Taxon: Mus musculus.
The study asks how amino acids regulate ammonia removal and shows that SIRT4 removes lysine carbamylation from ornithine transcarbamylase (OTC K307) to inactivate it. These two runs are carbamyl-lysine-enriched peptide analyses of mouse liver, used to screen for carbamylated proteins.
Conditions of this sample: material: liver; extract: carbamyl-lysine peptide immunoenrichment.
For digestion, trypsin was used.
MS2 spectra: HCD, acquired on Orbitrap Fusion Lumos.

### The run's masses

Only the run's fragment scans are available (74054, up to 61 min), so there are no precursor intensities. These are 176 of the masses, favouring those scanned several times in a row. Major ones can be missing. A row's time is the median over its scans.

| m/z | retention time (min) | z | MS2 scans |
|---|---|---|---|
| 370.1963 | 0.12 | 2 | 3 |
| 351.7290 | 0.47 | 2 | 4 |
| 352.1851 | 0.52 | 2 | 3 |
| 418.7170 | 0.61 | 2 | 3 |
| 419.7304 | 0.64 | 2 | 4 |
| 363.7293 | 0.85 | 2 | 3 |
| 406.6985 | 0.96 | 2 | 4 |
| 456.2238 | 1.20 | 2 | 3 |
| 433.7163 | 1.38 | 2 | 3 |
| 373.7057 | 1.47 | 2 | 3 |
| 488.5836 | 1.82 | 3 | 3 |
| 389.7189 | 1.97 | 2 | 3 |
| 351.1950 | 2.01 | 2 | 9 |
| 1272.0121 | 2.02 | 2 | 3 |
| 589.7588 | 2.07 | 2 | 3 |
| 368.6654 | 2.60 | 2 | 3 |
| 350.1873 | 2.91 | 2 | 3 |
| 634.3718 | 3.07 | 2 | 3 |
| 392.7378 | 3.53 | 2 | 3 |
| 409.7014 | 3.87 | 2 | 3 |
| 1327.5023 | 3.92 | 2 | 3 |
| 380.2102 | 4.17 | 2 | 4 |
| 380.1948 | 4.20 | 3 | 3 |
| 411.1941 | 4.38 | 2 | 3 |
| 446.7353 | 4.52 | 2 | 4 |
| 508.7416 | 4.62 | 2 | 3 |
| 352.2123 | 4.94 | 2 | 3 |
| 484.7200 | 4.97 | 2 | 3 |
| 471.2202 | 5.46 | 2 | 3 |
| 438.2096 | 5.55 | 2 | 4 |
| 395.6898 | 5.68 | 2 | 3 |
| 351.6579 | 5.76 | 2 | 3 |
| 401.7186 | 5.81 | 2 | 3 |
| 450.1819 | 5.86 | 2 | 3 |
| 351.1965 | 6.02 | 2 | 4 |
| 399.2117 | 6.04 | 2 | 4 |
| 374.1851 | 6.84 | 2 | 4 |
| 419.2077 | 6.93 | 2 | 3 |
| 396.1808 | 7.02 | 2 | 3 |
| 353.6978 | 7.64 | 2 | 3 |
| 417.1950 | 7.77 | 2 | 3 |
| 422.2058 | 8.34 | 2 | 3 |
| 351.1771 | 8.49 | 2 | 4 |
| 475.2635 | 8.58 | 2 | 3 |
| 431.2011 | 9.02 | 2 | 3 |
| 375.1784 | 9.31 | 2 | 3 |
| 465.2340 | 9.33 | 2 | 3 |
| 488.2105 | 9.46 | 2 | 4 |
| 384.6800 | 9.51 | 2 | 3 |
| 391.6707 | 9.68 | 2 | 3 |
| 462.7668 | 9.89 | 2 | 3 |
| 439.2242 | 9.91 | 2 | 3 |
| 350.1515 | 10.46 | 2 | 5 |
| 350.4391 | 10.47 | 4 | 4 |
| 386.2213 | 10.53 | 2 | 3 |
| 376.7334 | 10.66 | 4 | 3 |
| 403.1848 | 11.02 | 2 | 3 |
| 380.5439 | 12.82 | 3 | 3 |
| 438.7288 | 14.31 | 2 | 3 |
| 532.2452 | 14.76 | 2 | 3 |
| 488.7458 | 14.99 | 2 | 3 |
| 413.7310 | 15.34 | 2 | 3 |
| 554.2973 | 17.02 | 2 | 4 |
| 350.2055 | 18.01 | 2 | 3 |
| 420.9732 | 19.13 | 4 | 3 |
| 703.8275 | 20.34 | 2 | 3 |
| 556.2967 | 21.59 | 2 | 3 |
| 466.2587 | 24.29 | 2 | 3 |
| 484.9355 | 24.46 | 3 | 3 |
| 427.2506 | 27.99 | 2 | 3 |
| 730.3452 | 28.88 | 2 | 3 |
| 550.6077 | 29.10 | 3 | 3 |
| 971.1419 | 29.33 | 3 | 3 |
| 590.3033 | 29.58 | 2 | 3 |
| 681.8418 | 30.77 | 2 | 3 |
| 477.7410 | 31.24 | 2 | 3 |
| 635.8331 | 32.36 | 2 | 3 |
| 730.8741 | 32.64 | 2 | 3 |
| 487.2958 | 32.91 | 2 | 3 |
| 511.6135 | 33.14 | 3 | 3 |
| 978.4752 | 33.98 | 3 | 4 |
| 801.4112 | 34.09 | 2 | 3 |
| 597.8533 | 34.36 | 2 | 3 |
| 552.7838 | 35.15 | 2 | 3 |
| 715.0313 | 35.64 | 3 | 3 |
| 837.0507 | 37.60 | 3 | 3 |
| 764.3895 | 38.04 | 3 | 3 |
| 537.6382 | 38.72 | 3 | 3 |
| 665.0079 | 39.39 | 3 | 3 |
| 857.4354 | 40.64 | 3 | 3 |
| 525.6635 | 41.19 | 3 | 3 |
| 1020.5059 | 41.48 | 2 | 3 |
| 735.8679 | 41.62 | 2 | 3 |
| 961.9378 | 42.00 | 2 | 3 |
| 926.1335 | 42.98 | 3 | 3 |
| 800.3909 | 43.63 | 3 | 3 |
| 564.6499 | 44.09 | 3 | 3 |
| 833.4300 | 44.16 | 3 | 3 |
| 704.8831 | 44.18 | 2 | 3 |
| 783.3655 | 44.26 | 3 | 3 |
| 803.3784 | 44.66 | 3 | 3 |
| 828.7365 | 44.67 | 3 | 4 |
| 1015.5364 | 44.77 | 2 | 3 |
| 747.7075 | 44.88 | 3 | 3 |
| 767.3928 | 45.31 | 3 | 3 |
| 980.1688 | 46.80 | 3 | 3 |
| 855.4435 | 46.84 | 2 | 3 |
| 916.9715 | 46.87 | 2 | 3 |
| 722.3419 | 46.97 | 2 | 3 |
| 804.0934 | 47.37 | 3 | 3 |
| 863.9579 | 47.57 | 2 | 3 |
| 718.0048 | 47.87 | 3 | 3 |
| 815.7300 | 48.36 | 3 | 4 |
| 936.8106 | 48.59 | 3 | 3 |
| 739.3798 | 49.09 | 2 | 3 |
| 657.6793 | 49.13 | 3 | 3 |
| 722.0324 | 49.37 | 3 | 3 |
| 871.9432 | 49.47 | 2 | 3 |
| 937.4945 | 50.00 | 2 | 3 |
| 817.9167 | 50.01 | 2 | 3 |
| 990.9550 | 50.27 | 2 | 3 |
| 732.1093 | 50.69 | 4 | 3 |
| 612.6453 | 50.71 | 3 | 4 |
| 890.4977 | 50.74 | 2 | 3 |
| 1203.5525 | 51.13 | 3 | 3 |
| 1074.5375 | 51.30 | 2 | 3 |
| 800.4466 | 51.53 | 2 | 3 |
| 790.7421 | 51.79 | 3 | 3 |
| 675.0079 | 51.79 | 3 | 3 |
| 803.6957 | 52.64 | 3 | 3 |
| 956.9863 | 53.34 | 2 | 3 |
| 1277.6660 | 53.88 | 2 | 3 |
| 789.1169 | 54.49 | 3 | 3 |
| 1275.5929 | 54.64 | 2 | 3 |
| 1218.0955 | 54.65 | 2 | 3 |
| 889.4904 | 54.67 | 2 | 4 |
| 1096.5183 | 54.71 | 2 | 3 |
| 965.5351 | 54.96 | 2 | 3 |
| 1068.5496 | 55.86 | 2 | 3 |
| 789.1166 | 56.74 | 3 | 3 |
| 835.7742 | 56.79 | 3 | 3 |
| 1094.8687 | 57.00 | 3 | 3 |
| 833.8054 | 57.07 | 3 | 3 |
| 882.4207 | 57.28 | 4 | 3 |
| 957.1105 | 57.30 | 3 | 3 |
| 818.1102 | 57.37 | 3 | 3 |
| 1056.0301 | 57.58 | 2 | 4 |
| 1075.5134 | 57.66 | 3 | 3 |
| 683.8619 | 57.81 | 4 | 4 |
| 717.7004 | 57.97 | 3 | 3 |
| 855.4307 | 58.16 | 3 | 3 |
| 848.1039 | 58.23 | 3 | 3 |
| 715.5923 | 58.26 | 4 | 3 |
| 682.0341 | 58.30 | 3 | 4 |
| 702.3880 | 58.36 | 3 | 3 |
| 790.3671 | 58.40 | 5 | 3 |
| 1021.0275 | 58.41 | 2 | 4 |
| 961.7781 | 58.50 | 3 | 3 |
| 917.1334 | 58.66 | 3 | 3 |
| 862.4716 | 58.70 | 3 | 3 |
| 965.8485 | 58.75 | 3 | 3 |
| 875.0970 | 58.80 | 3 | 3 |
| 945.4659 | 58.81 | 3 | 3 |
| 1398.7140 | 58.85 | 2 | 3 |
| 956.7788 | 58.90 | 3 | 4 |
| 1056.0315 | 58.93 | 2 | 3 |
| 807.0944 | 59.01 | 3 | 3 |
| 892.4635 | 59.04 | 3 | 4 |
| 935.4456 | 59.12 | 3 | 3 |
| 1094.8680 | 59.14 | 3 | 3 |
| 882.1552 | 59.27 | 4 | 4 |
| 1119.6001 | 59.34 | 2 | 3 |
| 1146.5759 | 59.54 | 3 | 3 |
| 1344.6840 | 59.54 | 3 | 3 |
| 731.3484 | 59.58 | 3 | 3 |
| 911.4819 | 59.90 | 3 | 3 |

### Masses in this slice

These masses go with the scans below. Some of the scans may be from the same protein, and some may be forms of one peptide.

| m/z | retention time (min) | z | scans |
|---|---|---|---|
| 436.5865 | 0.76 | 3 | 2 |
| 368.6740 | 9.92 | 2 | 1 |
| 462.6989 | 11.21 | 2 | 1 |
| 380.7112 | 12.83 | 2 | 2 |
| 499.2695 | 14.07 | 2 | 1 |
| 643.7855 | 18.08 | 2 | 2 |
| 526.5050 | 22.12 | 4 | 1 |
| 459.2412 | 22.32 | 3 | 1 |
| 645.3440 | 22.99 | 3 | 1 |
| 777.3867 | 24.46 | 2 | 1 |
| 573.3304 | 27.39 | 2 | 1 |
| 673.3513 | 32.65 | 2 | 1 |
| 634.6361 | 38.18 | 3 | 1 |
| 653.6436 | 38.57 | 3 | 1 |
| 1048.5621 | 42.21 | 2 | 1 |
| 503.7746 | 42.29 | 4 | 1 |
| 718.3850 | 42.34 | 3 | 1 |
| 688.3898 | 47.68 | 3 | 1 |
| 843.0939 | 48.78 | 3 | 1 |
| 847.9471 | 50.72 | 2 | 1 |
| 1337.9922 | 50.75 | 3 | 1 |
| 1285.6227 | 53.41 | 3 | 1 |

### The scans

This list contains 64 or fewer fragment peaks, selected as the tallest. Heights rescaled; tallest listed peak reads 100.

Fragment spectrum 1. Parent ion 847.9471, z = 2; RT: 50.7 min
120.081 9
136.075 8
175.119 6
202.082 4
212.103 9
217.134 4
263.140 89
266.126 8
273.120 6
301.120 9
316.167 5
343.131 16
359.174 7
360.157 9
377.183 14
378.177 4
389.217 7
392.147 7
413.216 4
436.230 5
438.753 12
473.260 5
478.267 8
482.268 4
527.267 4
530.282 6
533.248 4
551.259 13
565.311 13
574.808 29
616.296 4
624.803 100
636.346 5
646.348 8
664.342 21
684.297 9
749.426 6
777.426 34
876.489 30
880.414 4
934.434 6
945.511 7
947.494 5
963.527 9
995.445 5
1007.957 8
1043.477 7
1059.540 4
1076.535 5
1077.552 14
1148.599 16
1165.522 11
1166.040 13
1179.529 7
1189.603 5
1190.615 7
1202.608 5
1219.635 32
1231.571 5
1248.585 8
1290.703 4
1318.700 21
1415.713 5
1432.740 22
What it could be: {"HQGIDILVSNAAVNPF": "high, 99%"}
Source protein: Dehydrogenase/reductase SDR family member 4 (Dhrs4, Q99LB2)
Fragment assignments:
mz,ion
120.08,imm(F)
202.08,int(SN)
212.10,int(NP)
263.14,y2
266.13,b2
273.12,int(SNA)
359.17,y3-H2O
360.16,y3-NH3
377.18,y3
436.23,b4
438.75,b8 2+
473.26,b9-H2O 2+
482.27,b9 2+
530.28,b10-H2O 2+
533.25,b5-H2O
551.26,b5
574.81,b11 2+
636.35,a6
664.34,b6
749.43,a7
777.43,b7
876.49,b8
945.51,b9-H2O
963.53,b9
1077.55,b10
1148.60,b11
1202.61,b12-NH3
1219.64,b12
1318.70,b13
1415.71,b14-NH3
1432.74,b14

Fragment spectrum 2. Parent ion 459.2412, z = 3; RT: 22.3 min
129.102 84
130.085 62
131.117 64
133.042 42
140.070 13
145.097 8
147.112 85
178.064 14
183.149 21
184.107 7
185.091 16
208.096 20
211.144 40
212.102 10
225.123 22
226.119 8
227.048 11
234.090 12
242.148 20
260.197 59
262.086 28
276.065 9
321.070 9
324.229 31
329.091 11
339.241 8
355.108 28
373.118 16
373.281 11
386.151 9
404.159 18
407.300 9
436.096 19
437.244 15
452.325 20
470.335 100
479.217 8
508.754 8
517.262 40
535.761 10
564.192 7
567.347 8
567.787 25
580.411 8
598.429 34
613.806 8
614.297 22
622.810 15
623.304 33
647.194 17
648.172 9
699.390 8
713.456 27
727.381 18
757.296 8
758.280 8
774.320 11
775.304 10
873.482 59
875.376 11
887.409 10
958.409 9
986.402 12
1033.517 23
What it could be: {"LQTC[Carbamidomethyl]C[Carbamidomethyl]DKPLLK": "high, 99%"}
Source protein: Albumin (Alb, P07724)
Fragment assignments:
mz,ion
129.10,y1-H2O
130.09,y1-NH3
133.04,imm(C(cam))
147.11,y1
183.15,int(PL-CO)
211.14,int(PL)
225.12,b2-NH3
234.09,int(TC[Carbamidomethyl]-CO)
242.15,b2
260.20,y2
262.09,int(TC[Carbamidomethyl])
276.07,int(C[Carbamidomethyl]D)
321.07,int(C[Carbamidomethyl]C[Carbamidomethyl])
324.23,int(PLL)
339.24,int(KPL)
373.28,y3
404.16,int(C[Carbamidomethyl]DK)
436.10,int(C[Carbamidomethyl]C[Carbamidomethyl]D)
437.24,y7 2+
452.33,y4-H2O
470.34,y4
508.75,y8-NH3 2+
517.26,y8 2+
564.19,int(C[Carbamidomethyl]C[Carbamidomethyl]DK)
567.79,y9 2+
598.43,y5
622.81,y10-H2O 2+
623.30,y10-NH3 2+
713.46,y6
873.48,y7
986.40,b8-NH3
1033.52,y8

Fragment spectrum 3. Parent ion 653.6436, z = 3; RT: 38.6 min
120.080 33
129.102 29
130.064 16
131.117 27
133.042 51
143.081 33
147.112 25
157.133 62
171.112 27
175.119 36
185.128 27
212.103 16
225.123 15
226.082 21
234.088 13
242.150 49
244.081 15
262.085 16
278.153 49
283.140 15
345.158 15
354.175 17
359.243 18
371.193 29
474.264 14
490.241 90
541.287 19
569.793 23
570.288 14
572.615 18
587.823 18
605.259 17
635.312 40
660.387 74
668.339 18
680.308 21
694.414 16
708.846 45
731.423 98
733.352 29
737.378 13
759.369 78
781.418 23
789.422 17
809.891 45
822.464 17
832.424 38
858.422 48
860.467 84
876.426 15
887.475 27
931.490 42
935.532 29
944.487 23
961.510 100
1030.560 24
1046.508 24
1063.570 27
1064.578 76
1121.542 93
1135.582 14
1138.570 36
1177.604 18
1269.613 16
What it could be: {"ENPTTFMGHYLH[Carbamidomethyl]EVAR": "medium, 75%"}
Source protein: Albumin (Alb, P07724), if the peptide is right
Fragment assignments:
mz,ion
120.08,imm(F)
175.12,y1
226.08,b2-H2O
474.26,y4
541.29,y8 2+
569.79,y9 2+
572.62,y14 3+
635.31,y10 2+
668.34,y5
708.85,y11 2+
759.37,y12 2+
781.42,y6
809.89,y13 2+
858.42,y14 2+
944.49,y7
1121.54,y9-NH3
1138.57,y9
1269.61,y10

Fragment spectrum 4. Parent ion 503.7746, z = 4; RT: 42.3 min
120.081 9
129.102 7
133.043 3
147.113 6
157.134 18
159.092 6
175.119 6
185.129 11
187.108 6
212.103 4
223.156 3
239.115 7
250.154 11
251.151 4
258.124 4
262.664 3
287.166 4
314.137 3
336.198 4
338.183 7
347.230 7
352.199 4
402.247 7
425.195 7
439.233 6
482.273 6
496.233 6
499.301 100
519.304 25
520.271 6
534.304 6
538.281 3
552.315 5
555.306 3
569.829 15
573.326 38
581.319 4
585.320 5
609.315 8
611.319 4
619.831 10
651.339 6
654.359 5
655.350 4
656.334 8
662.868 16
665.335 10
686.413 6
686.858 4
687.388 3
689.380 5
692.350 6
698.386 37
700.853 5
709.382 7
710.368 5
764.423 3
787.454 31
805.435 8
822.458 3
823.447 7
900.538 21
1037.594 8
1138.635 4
What it could be: {"SLHTLFGDK[Carbamidomethyl]LC[Carbamidomethyl]AIPNLR": "medium, 70%"}
Source protein: Albumin (Alb, P07724), if the peptide is right
Fragment assignments:
mz,ion
120.08,imm(F)
133.04,imm(C(cam))
175.12,y1
250.15,y4 2+
338.18,b3
352.20,int(LHT)
402.25,y3
439.23,b4
482.27,y4-NH3
499.30,y4
520.27,b9-NH3 2+
534.30,b5-H2O
552.32,b5
585.32,b10 2+
656.33,b11-H2O 2+
665.34,b11 2+
700.85,b12 2+

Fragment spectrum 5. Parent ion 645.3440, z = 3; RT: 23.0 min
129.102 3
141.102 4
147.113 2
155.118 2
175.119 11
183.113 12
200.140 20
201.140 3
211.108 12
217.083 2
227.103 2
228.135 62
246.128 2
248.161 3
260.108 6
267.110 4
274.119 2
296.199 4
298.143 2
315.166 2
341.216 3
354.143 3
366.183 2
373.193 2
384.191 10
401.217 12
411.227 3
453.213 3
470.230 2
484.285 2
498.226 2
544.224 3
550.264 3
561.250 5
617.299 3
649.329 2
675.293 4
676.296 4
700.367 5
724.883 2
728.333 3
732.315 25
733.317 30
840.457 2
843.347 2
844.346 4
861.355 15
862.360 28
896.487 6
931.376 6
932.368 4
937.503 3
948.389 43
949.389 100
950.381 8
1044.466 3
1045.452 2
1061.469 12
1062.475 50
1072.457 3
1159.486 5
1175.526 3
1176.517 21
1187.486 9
What it could be: {"VC[Carbamidomethyl]LLHEK[Carbamidomethyl]TPVSEHVTK": "very low, 35%", "VC[Carbamidomethyl]LLH[Carbamidomethyl]EKTPVSEHVTK": "very low, 5%"}
Too few site-determining ions to place the modification firmly.
Source protein: Albumin (Alb, P07724), if the peptide is right
Fragment assignments, taking the likeliest candidate:
mz,ion
129.10,y1-H2O
147.11,y1
248.16,y2
260.11,b2
373.19,b3
484.29,y4
700.37,y6
724.88,y12 2+
896.49,y8
937.50,b7

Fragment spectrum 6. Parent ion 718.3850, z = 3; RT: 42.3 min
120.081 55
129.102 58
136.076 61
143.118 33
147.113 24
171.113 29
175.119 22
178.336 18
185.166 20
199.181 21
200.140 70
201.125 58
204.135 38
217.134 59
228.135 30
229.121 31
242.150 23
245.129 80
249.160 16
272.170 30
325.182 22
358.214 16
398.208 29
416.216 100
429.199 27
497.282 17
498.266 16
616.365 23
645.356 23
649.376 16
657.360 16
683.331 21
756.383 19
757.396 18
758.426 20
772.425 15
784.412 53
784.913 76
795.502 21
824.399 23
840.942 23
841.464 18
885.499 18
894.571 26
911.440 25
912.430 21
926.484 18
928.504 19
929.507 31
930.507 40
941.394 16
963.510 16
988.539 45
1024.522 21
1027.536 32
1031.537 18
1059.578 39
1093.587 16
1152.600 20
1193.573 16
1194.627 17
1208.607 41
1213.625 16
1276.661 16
What it could be: {"AVATLQGEGLSVTGIVC[Carbamidomethyl]H[Carbamidomethyl]VGK": "low, 40%"}
Source protein: Dehydrogenase/reductase SDR family member 4 (Dhrs4, Q99LB2), if the peptide is right
Fragment assignments:
mz,ion
129.10,y1-H2O
143.12,a2
147.11,y1
171.11,b2
204.14,y2
242.15,b3
497.28,y4
756.38,y6
926.48,y8
1027.54,b11
1213.63,y11

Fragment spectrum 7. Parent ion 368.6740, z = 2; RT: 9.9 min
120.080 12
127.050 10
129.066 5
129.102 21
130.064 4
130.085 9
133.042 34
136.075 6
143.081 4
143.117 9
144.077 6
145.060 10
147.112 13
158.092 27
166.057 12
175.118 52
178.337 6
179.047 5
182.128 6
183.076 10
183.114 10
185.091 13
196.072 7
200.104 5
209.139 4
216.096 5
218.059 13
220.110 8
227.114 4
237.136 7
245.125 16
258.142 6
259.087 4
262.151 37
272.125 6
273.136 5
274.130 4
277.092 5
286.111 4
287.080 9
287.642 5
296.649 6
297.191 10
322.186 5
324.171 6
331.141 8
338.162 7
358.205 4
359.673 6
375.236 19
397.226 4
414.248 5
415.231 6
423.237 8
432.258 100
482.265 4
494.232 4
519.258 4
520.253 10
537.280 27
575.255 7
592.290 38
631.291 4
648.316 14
What it could be: {"GSC[Carbamidomethyl]GLSR": "high, 98%"}
Source protein: Glutamine--fructose-6-phosphate aminotransferase [isomerizing] 1 (Gfpt1, P47856)
Fragment assignments:
mz,ion
127.05,b2-H2O
133.04,imm(C(cam))
145.06,b2
158.09,y1-NH3
175.12,y1
218.06,int(C[Carbamidomethyl]G)
245.13,y2-NH3
262.15,y2
277.09,a3
287.08,b3-H2O
287.64,y5-H2O 2+
296.65,y5 2+
358.21,y3-NH3
359.67,prec-H2O 2+
375.24,y3
414.25,y4-H2O
415.23,y4-NH3
432.26,y4
575.26,y5-NH3
592.29,y5

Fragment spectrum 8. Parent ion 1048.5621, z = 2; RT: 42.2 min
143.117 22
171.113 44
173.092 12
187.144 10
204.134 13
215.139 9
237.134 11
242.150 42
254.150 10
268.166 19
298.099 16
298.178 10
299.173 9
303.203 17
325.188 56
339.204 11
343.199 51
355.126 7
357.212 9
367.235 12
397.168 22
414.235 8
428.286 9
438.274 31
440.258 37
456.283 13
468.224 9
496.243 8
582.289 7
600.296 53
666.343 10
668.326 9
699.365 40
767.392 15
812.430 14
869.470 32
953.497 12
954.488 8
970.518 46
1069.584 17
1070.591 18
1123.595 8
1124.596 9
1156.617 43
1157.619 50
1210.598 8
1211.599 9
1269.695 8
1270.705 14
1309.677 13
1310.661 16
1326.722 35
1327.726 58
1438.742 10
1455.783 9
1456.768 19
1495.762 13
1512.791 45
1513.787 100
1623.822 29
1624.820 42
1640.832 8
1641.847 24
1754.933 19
What it could be: {"AVATLQGEGLSVTGIVC[Carbamidomethyl]HVGK": "high, 99%"}
Source protein: Dehydrogenase/reductase SDR family member 4 (Dhrs4, Q99LB2)
Fragment assignments:
mz,ion
143.12,a2
171.11,b2
173.09,int(AT)
187.14,int(TL-CO)
204.13,y2
215.14,int(TL)
237.13,int(HV)
242.15,b3
298.10,int(C[Carbamidomethyl]H)
299.17,int(LQG)
303.20,y3
325.19,b4-H2O
343.20,b4
357.21,int(GLSV)
397.17,int(VC[Carbamidomethyl]H)
414.24,int(ATLQ)
428.29,a5
438.27,b5-H2O
440.26,y4
456.28,b5
600.30,y5
699.37,y6
869.47,y8
953.50,y9-NH3
970.52,y9
1069.58,y10
1070.59,y10 isotope
1156.62,y11
1157.62,y11 isotope
1269.70,y12
1309.68,y13-NH3
1326.72,y13
1438.74,y14-NH3
1455.78,y14
1495.76,y15-NH3
1512.79,y15
1623.82,y16-NH3
1624.82,y16-NH3 isotope
1640.83,y16

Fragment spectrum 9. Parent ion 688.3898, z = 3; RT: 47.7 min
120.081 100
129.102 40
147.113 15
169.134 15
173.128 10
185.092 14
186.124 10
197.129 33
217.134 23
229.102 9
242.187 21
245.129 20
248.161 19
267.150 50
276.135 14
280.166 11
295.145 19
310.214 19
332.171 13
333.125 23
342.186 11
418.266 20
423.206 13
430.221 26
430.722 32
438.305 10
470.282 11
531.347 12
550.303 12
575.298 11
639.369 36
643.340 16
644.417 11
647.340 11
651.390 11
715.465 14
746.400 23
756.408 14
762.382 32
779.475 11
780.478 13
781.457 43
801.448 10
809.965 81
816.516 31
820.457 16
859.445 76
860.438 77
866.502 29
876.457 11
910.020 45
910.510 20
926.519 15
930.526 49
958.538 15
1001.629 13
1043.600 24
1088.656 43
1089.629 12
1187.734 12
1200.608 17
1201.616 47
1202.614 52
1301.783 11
What it could be: {"FPSLGPYNVSK[Carbamidomethyl]TALLGLTK": "fairly high, 90%"}
Source protein: Dehydrogenase/reductase SDR family member 4 (Dhrs4, Q99LB2)
Fragment assignments:
mz,ion
120.08,imm(F)
129.10,y1-H2O
147.11,y1
217.13,a2
245.13,b2
248.16,y2
418.27,y4
531.35,y5
639.37,y18 3+
651.39,y12 2+
715.47,y7
762.38,b7
781.46,y14 2+
801.45,y15-NH3 2+
809.97,y15 2+
816.52,y8
866.50,y16 2+
910.02,y17 2+
958.54,y18 2+
1001.63,y9
1088.66,y10
1187.73,y11
1301.78,y12

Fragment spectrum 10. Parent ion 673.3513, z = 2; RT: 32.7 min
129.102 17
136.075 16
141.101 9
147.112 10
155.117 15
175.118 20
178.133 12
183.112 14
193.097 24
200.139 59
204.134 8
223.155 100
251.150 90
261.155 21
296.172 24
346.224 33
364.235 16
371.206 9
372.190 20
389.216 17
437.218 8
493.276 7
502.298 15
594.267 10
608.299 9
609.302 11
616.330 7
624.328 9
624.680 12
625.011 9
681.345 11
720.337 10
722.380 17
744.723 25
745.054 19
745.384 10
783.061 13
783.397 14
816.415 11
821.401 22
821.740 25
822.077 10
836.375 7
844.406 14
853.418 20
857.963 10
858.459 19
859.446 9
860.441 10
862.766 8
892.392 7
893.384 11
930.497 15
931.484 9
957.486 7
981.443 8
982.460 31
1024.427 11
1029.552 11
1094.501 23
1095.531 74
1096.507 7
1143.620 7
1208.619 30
What it could be: {"HLIEMGYLQGGK": "high, 99%"}
Source protein: N-acylneuraminate cytidylyltransferase (Cmas, Q99KK2)
Fragment assignments:
mz,ion
129.10,y1-H2O
136.08,imm(Y)
147.11,y1
204.13,y2
223.16,a2
251.15,b2
261.16,y3
346.22,b3-H2O
364.24,b3
371.21,y4-H2O
372.19,y4-NH3
389.22,y4
493.28,b4
502.30,y5
624.33,b5
681.35,b6
722.38,y7
844.41,b7
853.42,y8
957.49,b8
982.46,y9
1095.53,y10
1208.62,y11

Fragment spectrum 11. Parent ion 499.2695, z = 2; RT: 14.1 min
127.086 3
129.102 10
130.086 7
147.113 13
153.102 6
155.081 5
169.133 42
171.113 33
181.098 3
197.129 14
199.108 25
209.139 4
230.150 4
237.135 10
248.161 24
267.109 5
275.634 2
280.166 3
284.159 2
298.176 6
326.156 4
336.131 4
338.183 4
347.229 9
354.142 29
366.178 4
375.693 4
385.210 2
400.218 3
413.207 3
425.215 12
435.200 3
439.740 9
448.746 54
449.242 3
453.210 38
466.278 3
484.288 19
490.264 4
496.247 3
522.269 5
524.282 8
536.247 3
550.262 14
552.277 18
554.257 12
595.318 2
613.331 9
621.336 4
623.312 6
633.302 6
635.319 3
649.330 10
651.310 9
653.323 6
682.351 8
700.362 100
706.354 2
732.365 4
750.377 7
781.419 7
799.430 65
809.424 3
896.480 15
What it could be: {"TPVSEHVTK": "high, 99%"}
Source protein: Albumin (Alb, P07724)
Fragment assignments:
mz,ion
129.10,y1-H2O
130.09,y1-NH3
147.11,y1
169.13,int(PV-CO)
171.11,a2
181.10,b2-H2O
197.13,int(PV)
199.11,b2
209.14,int(HV-CO)
230.15,y2-H2O
237.14,int(HV)
248.16,y2
267.11,int(EH)
280.17,b3-H2O
284.16,int(PVS)
298.18,b3
326.16,b6 2+
336.13,int(SEH-H2O)
338.18,int(HVT)
347.23,y3
354.14,int(SEH)
366.18,int(EHV)
375.69,b7 2+
385.21,b4
400.22,y7 2+
439.74,y8-H2O 2+
448.75,y8 2+
453.21,int(VSEH)
466.28,y4-H2O
484.29,y4
490.26,prec-H2O 2+
550.26,int(PVSEH)
595.32,y5-H2O
613.33,y5
623.31,a6
633.30,b6-H2O
649.33,int(PVSEHV)
651.31,b6
682.35,y6-H2O
700.36,y6
732.37,b7-H2O
750.38,b7
781.42,y7-H2O
799.43,y7
896.48,y8

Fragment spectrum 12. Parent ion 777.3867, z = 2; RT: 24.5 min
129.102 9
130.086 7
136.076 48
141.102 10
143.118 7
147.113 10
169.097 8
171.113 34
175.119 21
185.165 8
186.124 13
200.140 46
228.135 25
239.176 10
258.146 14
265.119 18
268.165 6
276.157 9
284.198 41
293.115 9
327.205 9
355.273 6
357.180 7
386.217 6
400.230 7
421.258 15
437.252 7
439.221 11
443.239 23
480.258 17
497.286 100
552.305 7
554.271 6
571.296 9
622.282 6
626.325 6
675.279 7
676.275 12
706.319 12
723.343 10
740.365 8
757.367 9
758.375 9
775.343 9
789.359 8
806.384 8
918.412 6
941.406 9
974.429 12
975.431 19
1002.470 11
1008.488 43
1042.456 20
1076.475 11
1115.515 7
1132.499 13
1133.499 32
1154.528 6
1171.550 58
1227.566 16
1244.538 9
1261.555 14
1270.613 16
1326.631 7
What it could be: {"NLVK[Carbamidomethyl]TNC[Carbamidomethyl]DLYEK": "fairly high, 90%"}
Source protein: Albumin (Alb, P07724)
Fragment assignments:
mz,ion
129.10,y1-H2O
130.09,y1-NH3
136.08,imm(Y)
147.11,y1
200.14,a2
228.14,b2
258.15,y2-H2O
276.16,y2
327.21,b3
439.22,y3
552.31,y4
941.41,y7
1002.47,b8
1042.46,y8
1227.57,y9
1326.63,y10

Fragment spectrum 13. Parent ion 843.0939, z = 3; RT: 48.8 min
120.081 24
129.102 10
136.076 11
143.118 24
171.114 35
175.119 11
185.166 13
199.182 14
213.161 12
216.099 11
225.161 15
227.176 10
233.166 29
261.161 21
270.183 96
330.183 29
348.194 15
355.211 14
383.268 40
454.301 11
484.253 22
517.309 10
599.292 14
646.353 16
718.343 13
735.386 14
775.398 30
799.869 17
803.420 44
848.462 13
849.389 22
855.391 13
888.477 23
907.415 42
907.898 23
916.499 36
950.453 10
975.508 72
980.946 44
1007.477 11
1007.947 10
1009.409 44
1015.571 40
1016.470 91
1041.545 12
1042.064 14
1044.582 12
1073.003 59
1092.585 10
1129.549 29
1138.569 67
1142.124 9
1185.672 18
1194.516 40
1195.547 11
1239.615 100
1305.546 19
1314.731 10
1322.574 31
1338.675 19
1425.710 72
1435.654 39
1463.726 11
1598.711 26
What it could be: {"GLVLIAFSQYLQK[Carbamidomethyl]C[Carbamidomethyl]SYDEHAK": "fairly high, 90%"}
Source protein: Albumin (Alb, P07724)
Fragment assignments:
mz,ion
120.08,imm(F)
129.10,y1-H2O
136.08,imm(Y)
143.12,a2
171.11,b2
185.17,int(LV-CO)
199.18,int(LI-CO)
213.16,int(LV)
216.10,int(SQ)
227.18,int(LI)
270.18,b3
355.21,y3
383.27,b4
484.25,y4
718.34,y11 2+
799.87,y12 2+
849.39,y7
855.39,y13-NH3 2+
907.42,y14 2+
980.95,y15 2+
1007.48,y16-H2O 2+
1007.95,y16-NH3 2+
1009.41,y8
1016.47,y16 2+
1073.00,y17 2+
1129.55,y18 2+
1194.52,y9
1305.55,y10-NH3
1322.57,y10
1435.65,y11
1598.71,y12

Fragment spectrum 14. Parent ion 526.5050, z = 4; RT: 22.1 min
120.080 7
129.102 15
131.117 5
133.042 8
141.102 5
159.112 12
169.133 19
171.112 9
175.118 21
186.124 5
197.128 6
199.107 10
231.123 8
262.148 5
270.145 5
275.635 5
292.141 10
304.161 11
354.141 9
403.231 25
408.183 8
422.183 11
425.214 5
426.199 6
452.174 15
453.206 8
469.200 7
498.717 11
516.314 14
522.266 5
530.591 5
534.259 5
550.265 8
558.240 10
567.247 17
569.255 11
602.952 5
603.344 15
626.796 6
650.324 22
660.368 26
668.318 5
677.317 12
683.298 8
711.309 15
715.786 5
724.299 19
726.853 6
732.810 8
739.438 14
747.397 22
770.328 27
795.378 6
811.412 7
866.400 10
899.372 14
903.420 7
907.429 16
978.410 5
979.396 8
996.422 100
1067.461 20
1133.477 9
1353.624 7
What it could be: {"TPVSEHVTK[Carbamidomethyl]C[Carbamidomethyl]C[Carbamidomethyl]SGSLVER": "fairly high, 90%"}
Source protein: Albumin (Alb, P07724)
Fragment assignments:
mz,ion
133.04,imm(C(cam))
171.11,a2
175.12,y1
199.11,b2
304.16,y2
354.14,int(SEH)
403.23,y3
453.21,int(VSEH)
516.31,y4
530.59,y13 3+
550.27,int(PVSEH)
603.34,y5
626.80,y10 2+
660.37,y6
668.32,y11-H2O 2+
677.32,y11 2+
726.85,y12 2+
747.40,y7
795.38,y13 2+
903.42,y15 2+
907.43,y8
1067.46,y9
1353.62,y11

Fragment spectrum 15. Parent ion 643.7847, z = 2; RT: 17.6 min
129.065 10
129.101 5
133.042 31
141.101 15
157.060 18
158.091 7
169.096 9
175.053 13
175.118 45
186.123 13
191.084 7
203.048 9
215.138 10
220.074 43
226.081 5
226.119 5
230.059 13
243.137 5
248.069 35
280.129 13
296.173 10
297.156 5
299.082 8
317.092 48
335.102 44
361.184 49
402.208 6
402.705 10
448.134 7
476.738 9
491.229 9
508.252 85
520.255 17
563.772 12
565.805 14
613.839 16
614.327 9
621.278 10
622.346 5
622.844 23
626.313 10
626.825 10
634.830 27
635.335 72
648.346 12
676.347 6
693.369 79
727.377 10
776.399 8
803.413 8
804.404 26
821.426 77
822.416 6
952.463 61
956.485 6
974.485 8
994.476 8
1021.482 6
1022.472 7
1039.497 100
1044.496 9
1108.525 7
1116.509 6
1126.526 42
What it could be: {"C[Carbamidomethyl]SSMQK[Carbamidomethyl]FGER": "fairly high, 90%"}
Source protein: Albumin (Alb, P07724)
Fragment assignments:
mz,ion
133.04,a1
158.09,y1-NH3
175.12,y1
220.07,a2
230.06,b2-H2O
248.07,b2
317.09,b3-H2O
335.10,b3
361.18,y3
402.21,y6-H2O 2+
402.71,y6-NH3 2+
448.13,b4-H2O
476.74,y7 2+
491.23,y4-NH3
508.25,y4
520.26,y8 2+
563.77,y9 2+
676.35,y5-NH3
693.37,y5
803.41,y6-H2O
804.40,y6-NH3
821.43,y6
952.46,y7
1021.48,y8-H2O
1022.47,y8-NH3
1039.50,y8
1108.53,y9-H2O
1126.53,y9

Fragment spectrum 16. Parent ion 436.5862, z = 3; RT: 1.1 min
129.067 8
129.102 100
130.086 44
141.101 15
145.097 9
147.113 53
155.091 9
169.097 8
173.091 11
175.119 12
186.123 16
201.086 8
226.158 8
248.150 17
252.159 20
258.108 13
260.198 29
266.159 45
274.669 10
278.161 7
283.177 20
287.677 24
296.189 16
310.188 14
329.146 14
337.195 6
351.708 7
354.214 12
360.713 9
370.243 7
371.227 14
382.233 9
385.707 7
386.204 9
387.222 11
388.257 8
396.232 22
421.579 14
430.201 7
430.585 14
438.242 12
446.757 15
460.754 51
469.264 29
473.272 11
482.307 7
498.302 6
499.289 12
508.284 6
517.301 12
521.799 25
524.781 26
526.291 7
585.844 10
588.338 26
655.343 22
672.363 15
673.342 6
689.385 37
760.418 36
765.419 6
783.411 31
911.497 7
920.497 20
What it could be: {"HKPK[Carbamidomethyl]ATAEQLK": "fairly high, 90%"}
Source protein: Albumin (Alb, P07724)
Fragment assignments:
mz,ion
129.10,y1-H2O
130.09,y1-NH3
145.10,int(AT-CO)
147.11,y1
173.09,int(AT)
201.09,int(AE)
248.15,b2-H2O
258.11,int(EQ)
260.20,y2
266.16,b2
274.67,b4 2+
283.18,int(PK[Carbamidomethyl])
310.19,b5 2+
329.15,int(AEQ)
351.71,b6-H2O 2+
354.21,int(PK[Carbamidomethyl]A)
360.71,b6 2+
370.24,y3-H2O
371.23,y3-NH3
387.22,b7-H2O 2+
388.26,y3
396.23,b7 2+
430.59,prec-H2O 3+
460.75,b8 2+
473.27,y8 2+
482.31,int(KPK[Carbamidomethyl]A)
499.29,y4-H2O
517.30,y4
521.80,y9 2+
524.78,b9 2+
585.84,y10 2+
588.34,y5
655.34,int(PK[Carbamidomethyl]ATAE)
672.36,y6-NH3
689.39,y6
760.42,y7
920.50,b8

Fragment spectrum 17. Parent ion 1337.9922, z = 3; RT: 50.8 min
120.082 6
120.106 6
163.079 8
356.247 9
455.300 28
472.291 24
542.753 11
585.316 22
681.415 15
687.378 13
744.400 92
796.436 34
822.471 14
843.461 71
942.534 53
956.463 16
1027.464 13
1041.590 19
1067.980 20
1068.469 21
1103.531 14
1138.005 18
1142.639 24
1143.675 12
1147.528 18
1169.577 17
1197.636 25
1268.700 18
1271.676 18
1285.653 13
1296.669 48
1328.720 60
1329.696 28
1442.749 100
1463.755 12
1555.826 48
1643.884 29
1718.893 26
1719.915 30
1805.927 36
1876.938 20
What it could be: {"RLGKPEDC[Carbamidomethyl]AGIVSFLC[Carbamidomethyl]SEDASYINGETVVVGGGTPSRL at M+1": "high, 98%"}
Source protein: Dehydrogenase/reductase SDR family member 4 (Dhrs4, Q99LB2)
Fragment assignments:
mz,ion
120.08,imm(F)
455.30,b4
472.29,y4
681.42,b6
687.38,y7
744.40,y8
796.44,b7
843.46,y9
942.53,y10
956.46,b8
1041.59,y11
1067.98,b19 2+
1103.53,b20 2+
1138.01,b21-H2O 2+
1142.64,y12
1271.68,y13
1296.67,b12
1328.72,y14
1442.75,y15
1555.83,y16
1643.88,b15
1718.89,y17
1805.93,y18

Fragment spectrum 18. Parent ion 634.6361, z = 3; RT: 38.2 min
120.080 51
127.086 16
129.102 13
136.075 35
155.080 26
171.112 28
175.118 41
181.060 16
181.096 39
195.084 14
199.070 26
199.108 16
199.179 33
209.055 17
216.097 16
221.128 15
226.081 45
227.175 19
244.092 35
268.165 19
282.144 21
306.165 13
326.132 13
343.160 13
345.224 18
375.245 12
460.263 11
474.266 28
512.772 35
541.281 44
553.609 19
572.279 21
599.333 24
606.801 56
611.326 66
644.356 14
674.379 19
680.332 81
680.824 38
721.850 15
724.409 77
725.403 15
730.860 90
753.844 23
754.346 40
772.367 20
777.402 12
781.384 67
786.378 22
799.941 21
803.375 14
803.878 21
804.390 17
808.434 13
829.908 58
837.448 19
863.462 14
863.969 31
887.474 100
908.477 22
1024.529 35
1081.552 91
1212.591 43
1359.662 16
What it could be: {"ENPTTFMGHYLHEVAR": "high, 99%"}
Source protein: Albumin (Alb, P07724)
Fragment assignments:
mz,ion
120.08,imm(F)
136.08,imm(Y)
171.11,int(VA)
175.12,y1
181.10,int(PT-H2O)
199.11,int(PT)
216.10,a2
226.08,b2-H2O
244.09,b2
306.17,y5 2+
345.22,y3
474.27,y4
512.77,y8 2+
541.28,y9 2+
553.61,y14 3+
606.80,y10 2+
611.33,y5
680.33,y11 2+
721.85,y12-H2O 2+
724.41,y6
730.86,y12 2+
781.38,y13 2+
829.91,y14 2+
887.47,y7
1024.53,y8
1081.55,y9
1212.59,y10
1359.66,y11

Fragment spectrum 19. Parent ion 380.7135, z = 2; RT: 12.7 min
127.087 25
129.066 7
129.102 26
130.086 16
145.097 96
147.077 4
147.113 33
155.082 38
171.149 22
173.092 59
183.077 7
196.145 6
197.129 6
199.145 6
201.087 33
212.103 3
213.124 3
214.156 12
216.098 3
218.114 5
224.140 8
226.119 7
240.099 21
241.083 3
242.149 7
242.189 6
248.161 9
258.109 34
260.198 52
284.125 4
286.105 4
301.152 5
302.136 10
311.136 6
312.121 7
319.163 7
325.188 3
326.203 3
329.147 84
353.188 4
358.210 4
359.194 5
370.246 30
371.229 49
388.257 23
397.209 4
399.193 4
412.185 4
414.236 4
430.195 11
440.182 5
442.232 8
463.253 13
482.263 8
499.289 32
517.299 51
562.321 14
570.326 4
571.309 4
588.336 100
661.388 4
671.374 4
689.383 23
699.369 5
Against scan 16, this peptide measures about 547.32 Da lighter. Shared peaks include scan 16's y1, y2, y3, y4, y5 and y6.
What it could be: {"ATAEQLK": "high, 99%"}
Source protein: Albumin (Alb, P07724)
Fragment assignments:
mz,ion
129.10,y1-H2O
130.09,y1-NH3
145.10,a2
147.11,y1
155.08,b2-H2O
173.09,b2
183.08,int(AE-H2O)
201.09,int(AE)
214.16,int(QL-CO)
226.12,b3-H2O
240.10,int(EQ-H2O)
242.15,int(QL)
258.11,int(EQ)
260.20,y2
284.13,int(TAE-H2O)
302.14,int(TAE)
311.14,int(AEQ-H2O)
329.15,int(AEQ)
370.25,y3-H2O
371.23,y3-NH3
388.26,y3
430.20,int(TAEQ)
442.23,int(AEQL)
499.29,y4-H2O
517.30,y4
570.33,y5-H2O
571.31,y5-NH3
588.34,y5
671.37,y6-H2O
689.38,y6

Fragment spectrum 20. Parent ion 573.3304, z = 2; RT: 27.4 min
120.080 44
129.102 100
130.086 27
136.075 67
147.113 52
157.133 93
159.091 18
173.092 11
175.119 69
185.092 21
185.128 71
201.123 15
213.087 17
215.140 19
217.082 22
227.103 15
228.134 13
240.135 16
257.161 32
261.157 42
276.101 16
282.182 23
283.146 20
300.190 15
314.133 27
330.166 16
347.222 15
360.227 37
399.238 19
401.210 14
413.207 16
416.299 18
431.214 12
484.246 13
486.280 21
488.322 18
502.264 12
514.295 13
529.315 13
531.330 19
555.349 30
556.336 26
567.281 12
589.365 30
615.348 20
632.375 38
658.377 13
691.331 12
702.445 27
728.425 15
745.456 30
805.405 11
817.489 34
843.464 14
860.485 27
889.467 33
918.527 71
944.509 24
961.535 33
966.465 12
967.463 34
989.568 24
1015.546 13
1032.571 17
What it could be: {"LATDLTK[Carbamyl]VNK": "fairly high, 90%"}
Source protein: Albumin (Alb, P07724)
Fragment assignments:
mz,ion
129.10,y1-H2O
130.09,y1-NH3
147.11,y1
157.13,a2
185.13,b2
261.16,y2
330.17,int(TDL)
360.23,y3
401.21,b4
431.21,int(TDLT)
514.30,b5
531.33,y4
615.35,y5-NH3
632.38,y5
728.43,y6-NH3
745.46,y6
843.46,y7-NH3
860.49,y7
944.51,y8-NH3
961.54,y8
1015.55,y9-NH3
1032.57,y9

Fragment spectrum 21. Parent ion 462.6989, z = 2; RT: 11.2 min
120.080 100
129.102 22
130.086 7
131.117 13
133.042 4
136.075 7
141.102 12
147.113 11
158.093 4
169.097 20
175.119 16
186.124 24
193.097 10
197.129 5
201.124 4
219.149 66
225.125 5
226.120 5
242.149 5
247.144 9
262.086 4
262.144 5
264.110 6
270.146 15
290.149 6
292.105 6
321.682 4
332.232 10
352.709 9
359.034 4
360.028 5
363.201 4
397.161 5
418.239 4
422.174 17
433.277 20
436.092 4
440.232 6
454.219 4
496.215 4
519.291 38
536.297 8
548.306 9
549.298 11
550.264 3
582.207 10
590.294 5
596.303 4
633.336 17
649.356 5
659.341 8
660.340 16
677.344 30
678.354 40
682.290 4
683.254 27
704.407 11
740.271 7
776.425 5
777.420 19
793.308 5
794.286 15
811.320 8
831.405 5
Relative to scan 2, this peptide measures about 451.32 Da lighter. Shared peaks include scan 2's b2 and y1. Moved by the same mass: scan 2's y6 to 262.14 (y2 here), y7 to 422.17 (y3 here), y8 to 582.21 (y4 here).
What it could be: {"LQTC[Carbamidomethyl]C[Carbamidomethyl]DK": "fairly high, 90%"}
Source protein: Albumin (Alb, P07724)
Fragment assignments:
mz,ion
129.10,y1-H2O
130.09,y1-NH3
147.11,y1
225.13,b2-NH3
242.15,b2
262.14,y2
397.16,y6-H2O 2+
422.17,y3
582.21,y4
683.25,y5
793.31,y6-H2O
794.29,y6-NH3
811.32,y6

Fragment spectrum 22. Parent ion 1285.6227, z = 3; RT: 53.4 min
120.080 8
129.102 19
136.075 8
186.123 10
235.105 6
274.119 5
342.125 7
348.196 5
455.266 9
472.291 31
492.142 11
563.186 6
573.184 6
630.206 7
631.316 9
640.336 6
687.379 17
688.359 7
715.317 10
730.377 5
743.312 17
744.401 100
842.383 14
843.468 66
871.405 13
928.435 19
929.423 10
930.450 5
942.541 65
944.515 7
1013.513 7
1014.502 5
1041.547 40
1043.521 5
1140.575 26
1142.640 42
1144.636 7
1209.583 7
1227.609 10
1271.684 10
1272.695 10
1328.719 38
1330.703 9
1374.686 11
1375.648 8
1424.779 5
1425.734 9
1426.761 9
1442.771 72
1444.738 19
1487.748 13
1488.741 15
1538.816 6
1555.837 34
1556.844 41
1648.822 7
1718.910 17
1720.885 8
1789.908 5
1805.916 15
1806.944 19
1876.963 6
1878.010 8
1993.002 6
What it could be: {"LGKPEDC[Carbamidomethyl]AGIVSFLC[Carbamidomethyl]SEDASYINGETVVVGGGTPSRL": "high, 99%"}
Source protein: Dehydrogenase/reductase SDR family member 4 (Dhrs4, Q99LB2)
Fragment assignments:
mz,ion
120.08,imm(F)
136.08,imm(Y)
186.12,int(GK)
455.27,y4-NH3
472.29,y4
492.14,int(C[Carbamidomethyl]SED)
640.34,b6
687.38,y7
744.40,y8
843.47,y9
871.41,b8
928.44,b9
942.54,y10
1140.58,b11
1142.64,y12
1209.58,b12-H2O
1227.61,b12
1271.68,y13
1272.70,y13 isotope
1328.72,y14
1374.69,b13
1425.73,y15-NH3
1442.77,y15
1487.75,b14
1488.74,b14 isotope
1538.82,y16-NH3
1555.84,y16
1556.84,y16 isotope
1718.91,y17
1805.92,y18
1876.96,y19

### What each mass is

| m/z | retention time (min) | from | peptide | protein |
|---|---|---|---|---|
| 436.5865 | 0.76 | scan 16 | HKPK[Carbamidomethyl]ATAEQLK | Alb |
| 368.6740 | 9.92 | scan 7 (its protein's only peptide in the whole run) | GSC[Carbamidomethyl]GLSR | Gfpt1 (rests on one peptide) |
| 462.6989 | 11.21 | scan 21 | LQTC[Carbamidomethyl]C[Carbamidomethyl]DK | Alb |
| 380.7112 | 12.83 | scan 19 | ATAEQLK | Alb |
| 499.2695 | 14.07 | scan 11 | TPVSEHVTK | Alb |
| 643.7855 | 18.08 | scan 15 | C[Carbamidomethyl]SSMQK[Carbamidomethyl]FGER | Alb |
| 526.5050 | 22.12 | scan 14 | TPVSEHVTK[Carbamidomethyl]C[Carbamidomethyl]C[Carbamidomethyl]SGSLVER | Alb |
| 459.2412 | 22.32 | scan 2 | LQTC[Carbamidomethyl]C[Carbamidomethyl]DKPLLK | Alb |
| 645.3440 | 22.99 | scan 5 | VC[Carbamidomethyl]LLHEK[Carbamidomethyl]TPVSEHVTK (only a guess) | Alb, if the peptide is right |
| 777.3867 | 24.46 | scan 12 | NLVK[Carbamidomethyl]TNC[Carbamidomethyl]DLYEK | Alb |
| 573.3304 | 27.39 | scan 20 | LATDLTK[Carbamyl]VNK | Alb |
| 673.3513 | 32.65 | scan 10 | HLIEMGYLQGGK | Cmas |
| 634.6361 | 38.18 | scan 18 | ENPTTFMGHYLHEVAR | Alb |
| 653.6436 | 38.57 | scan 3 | ENPTTFMGHYLH[Carbamidomethyl]EVAR (uncertain) | Alb, if the peptide is right |
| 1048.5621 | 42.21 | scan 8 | AVATLQGEGLSVTGIVC[Carbamidomethyl]HVGK | Dhrs4 |
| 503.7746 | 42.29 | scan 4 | SLHTLFGDK[Carbamidomethyl]LC[Carbamidomethyl]AIPNLR (uncertain) | Alb, if the peptide is right |
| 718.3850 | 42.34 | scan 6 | AVATLQGEGLSVTGIVC[Carbamidomethyl]H[Carbamidomethyl]VGK (only a guess) | Dhrs4, if the peptide is right |
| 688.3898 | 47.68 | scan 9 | FPSLGPYNVSK[Carbamidomethyl]TALLGLTK | Dhrs4 |
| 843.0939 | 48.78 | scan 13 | GLVLIAFSQYLQK[Carbamidomethyl]C[Carbamidomethyl]SYDEHAK | Alb |
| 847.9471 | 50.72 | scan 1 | HQGIDILVSNAAVNPF | Dhrs4 |
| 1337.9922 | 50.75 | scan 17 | RLGKPEDC[Carbamidomethyl]AGIVSFLC[Carbamidomethyl]SEDASYINGETVVVGGGTPSRL at M+1 | Dhrs4 |
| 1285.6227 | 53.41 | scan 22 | LGKPEDC[Carbamidomethyl]AGIVSFLC[Carbamidomethyl]SEDASYINGETVVVGGGTPSRL | Dhrs4 |

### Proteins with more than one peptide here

- Scans 1, 8, 9, 17 and 22: 5 peptides of Dehydrogenase/reductase SDR family member 4 (Dhrs4, Q99LB2). These scans cover residues 73-93, 108-123, 177-195 and 242-279 of its 279 residues. Scan 6 may belong here too.
- Scans 2, 11, 12, 13, 14, 15, 16, 18, 19, 20 and 21: 11 peptides of Albumin (Alb, P07724). These scans cover residues 45-65, 153-168, 224-233, 258-267, 299-309, 410-421, 491-508 and 559-569 of its 608 residues. Scans 3, 4 and 5 may belong here too.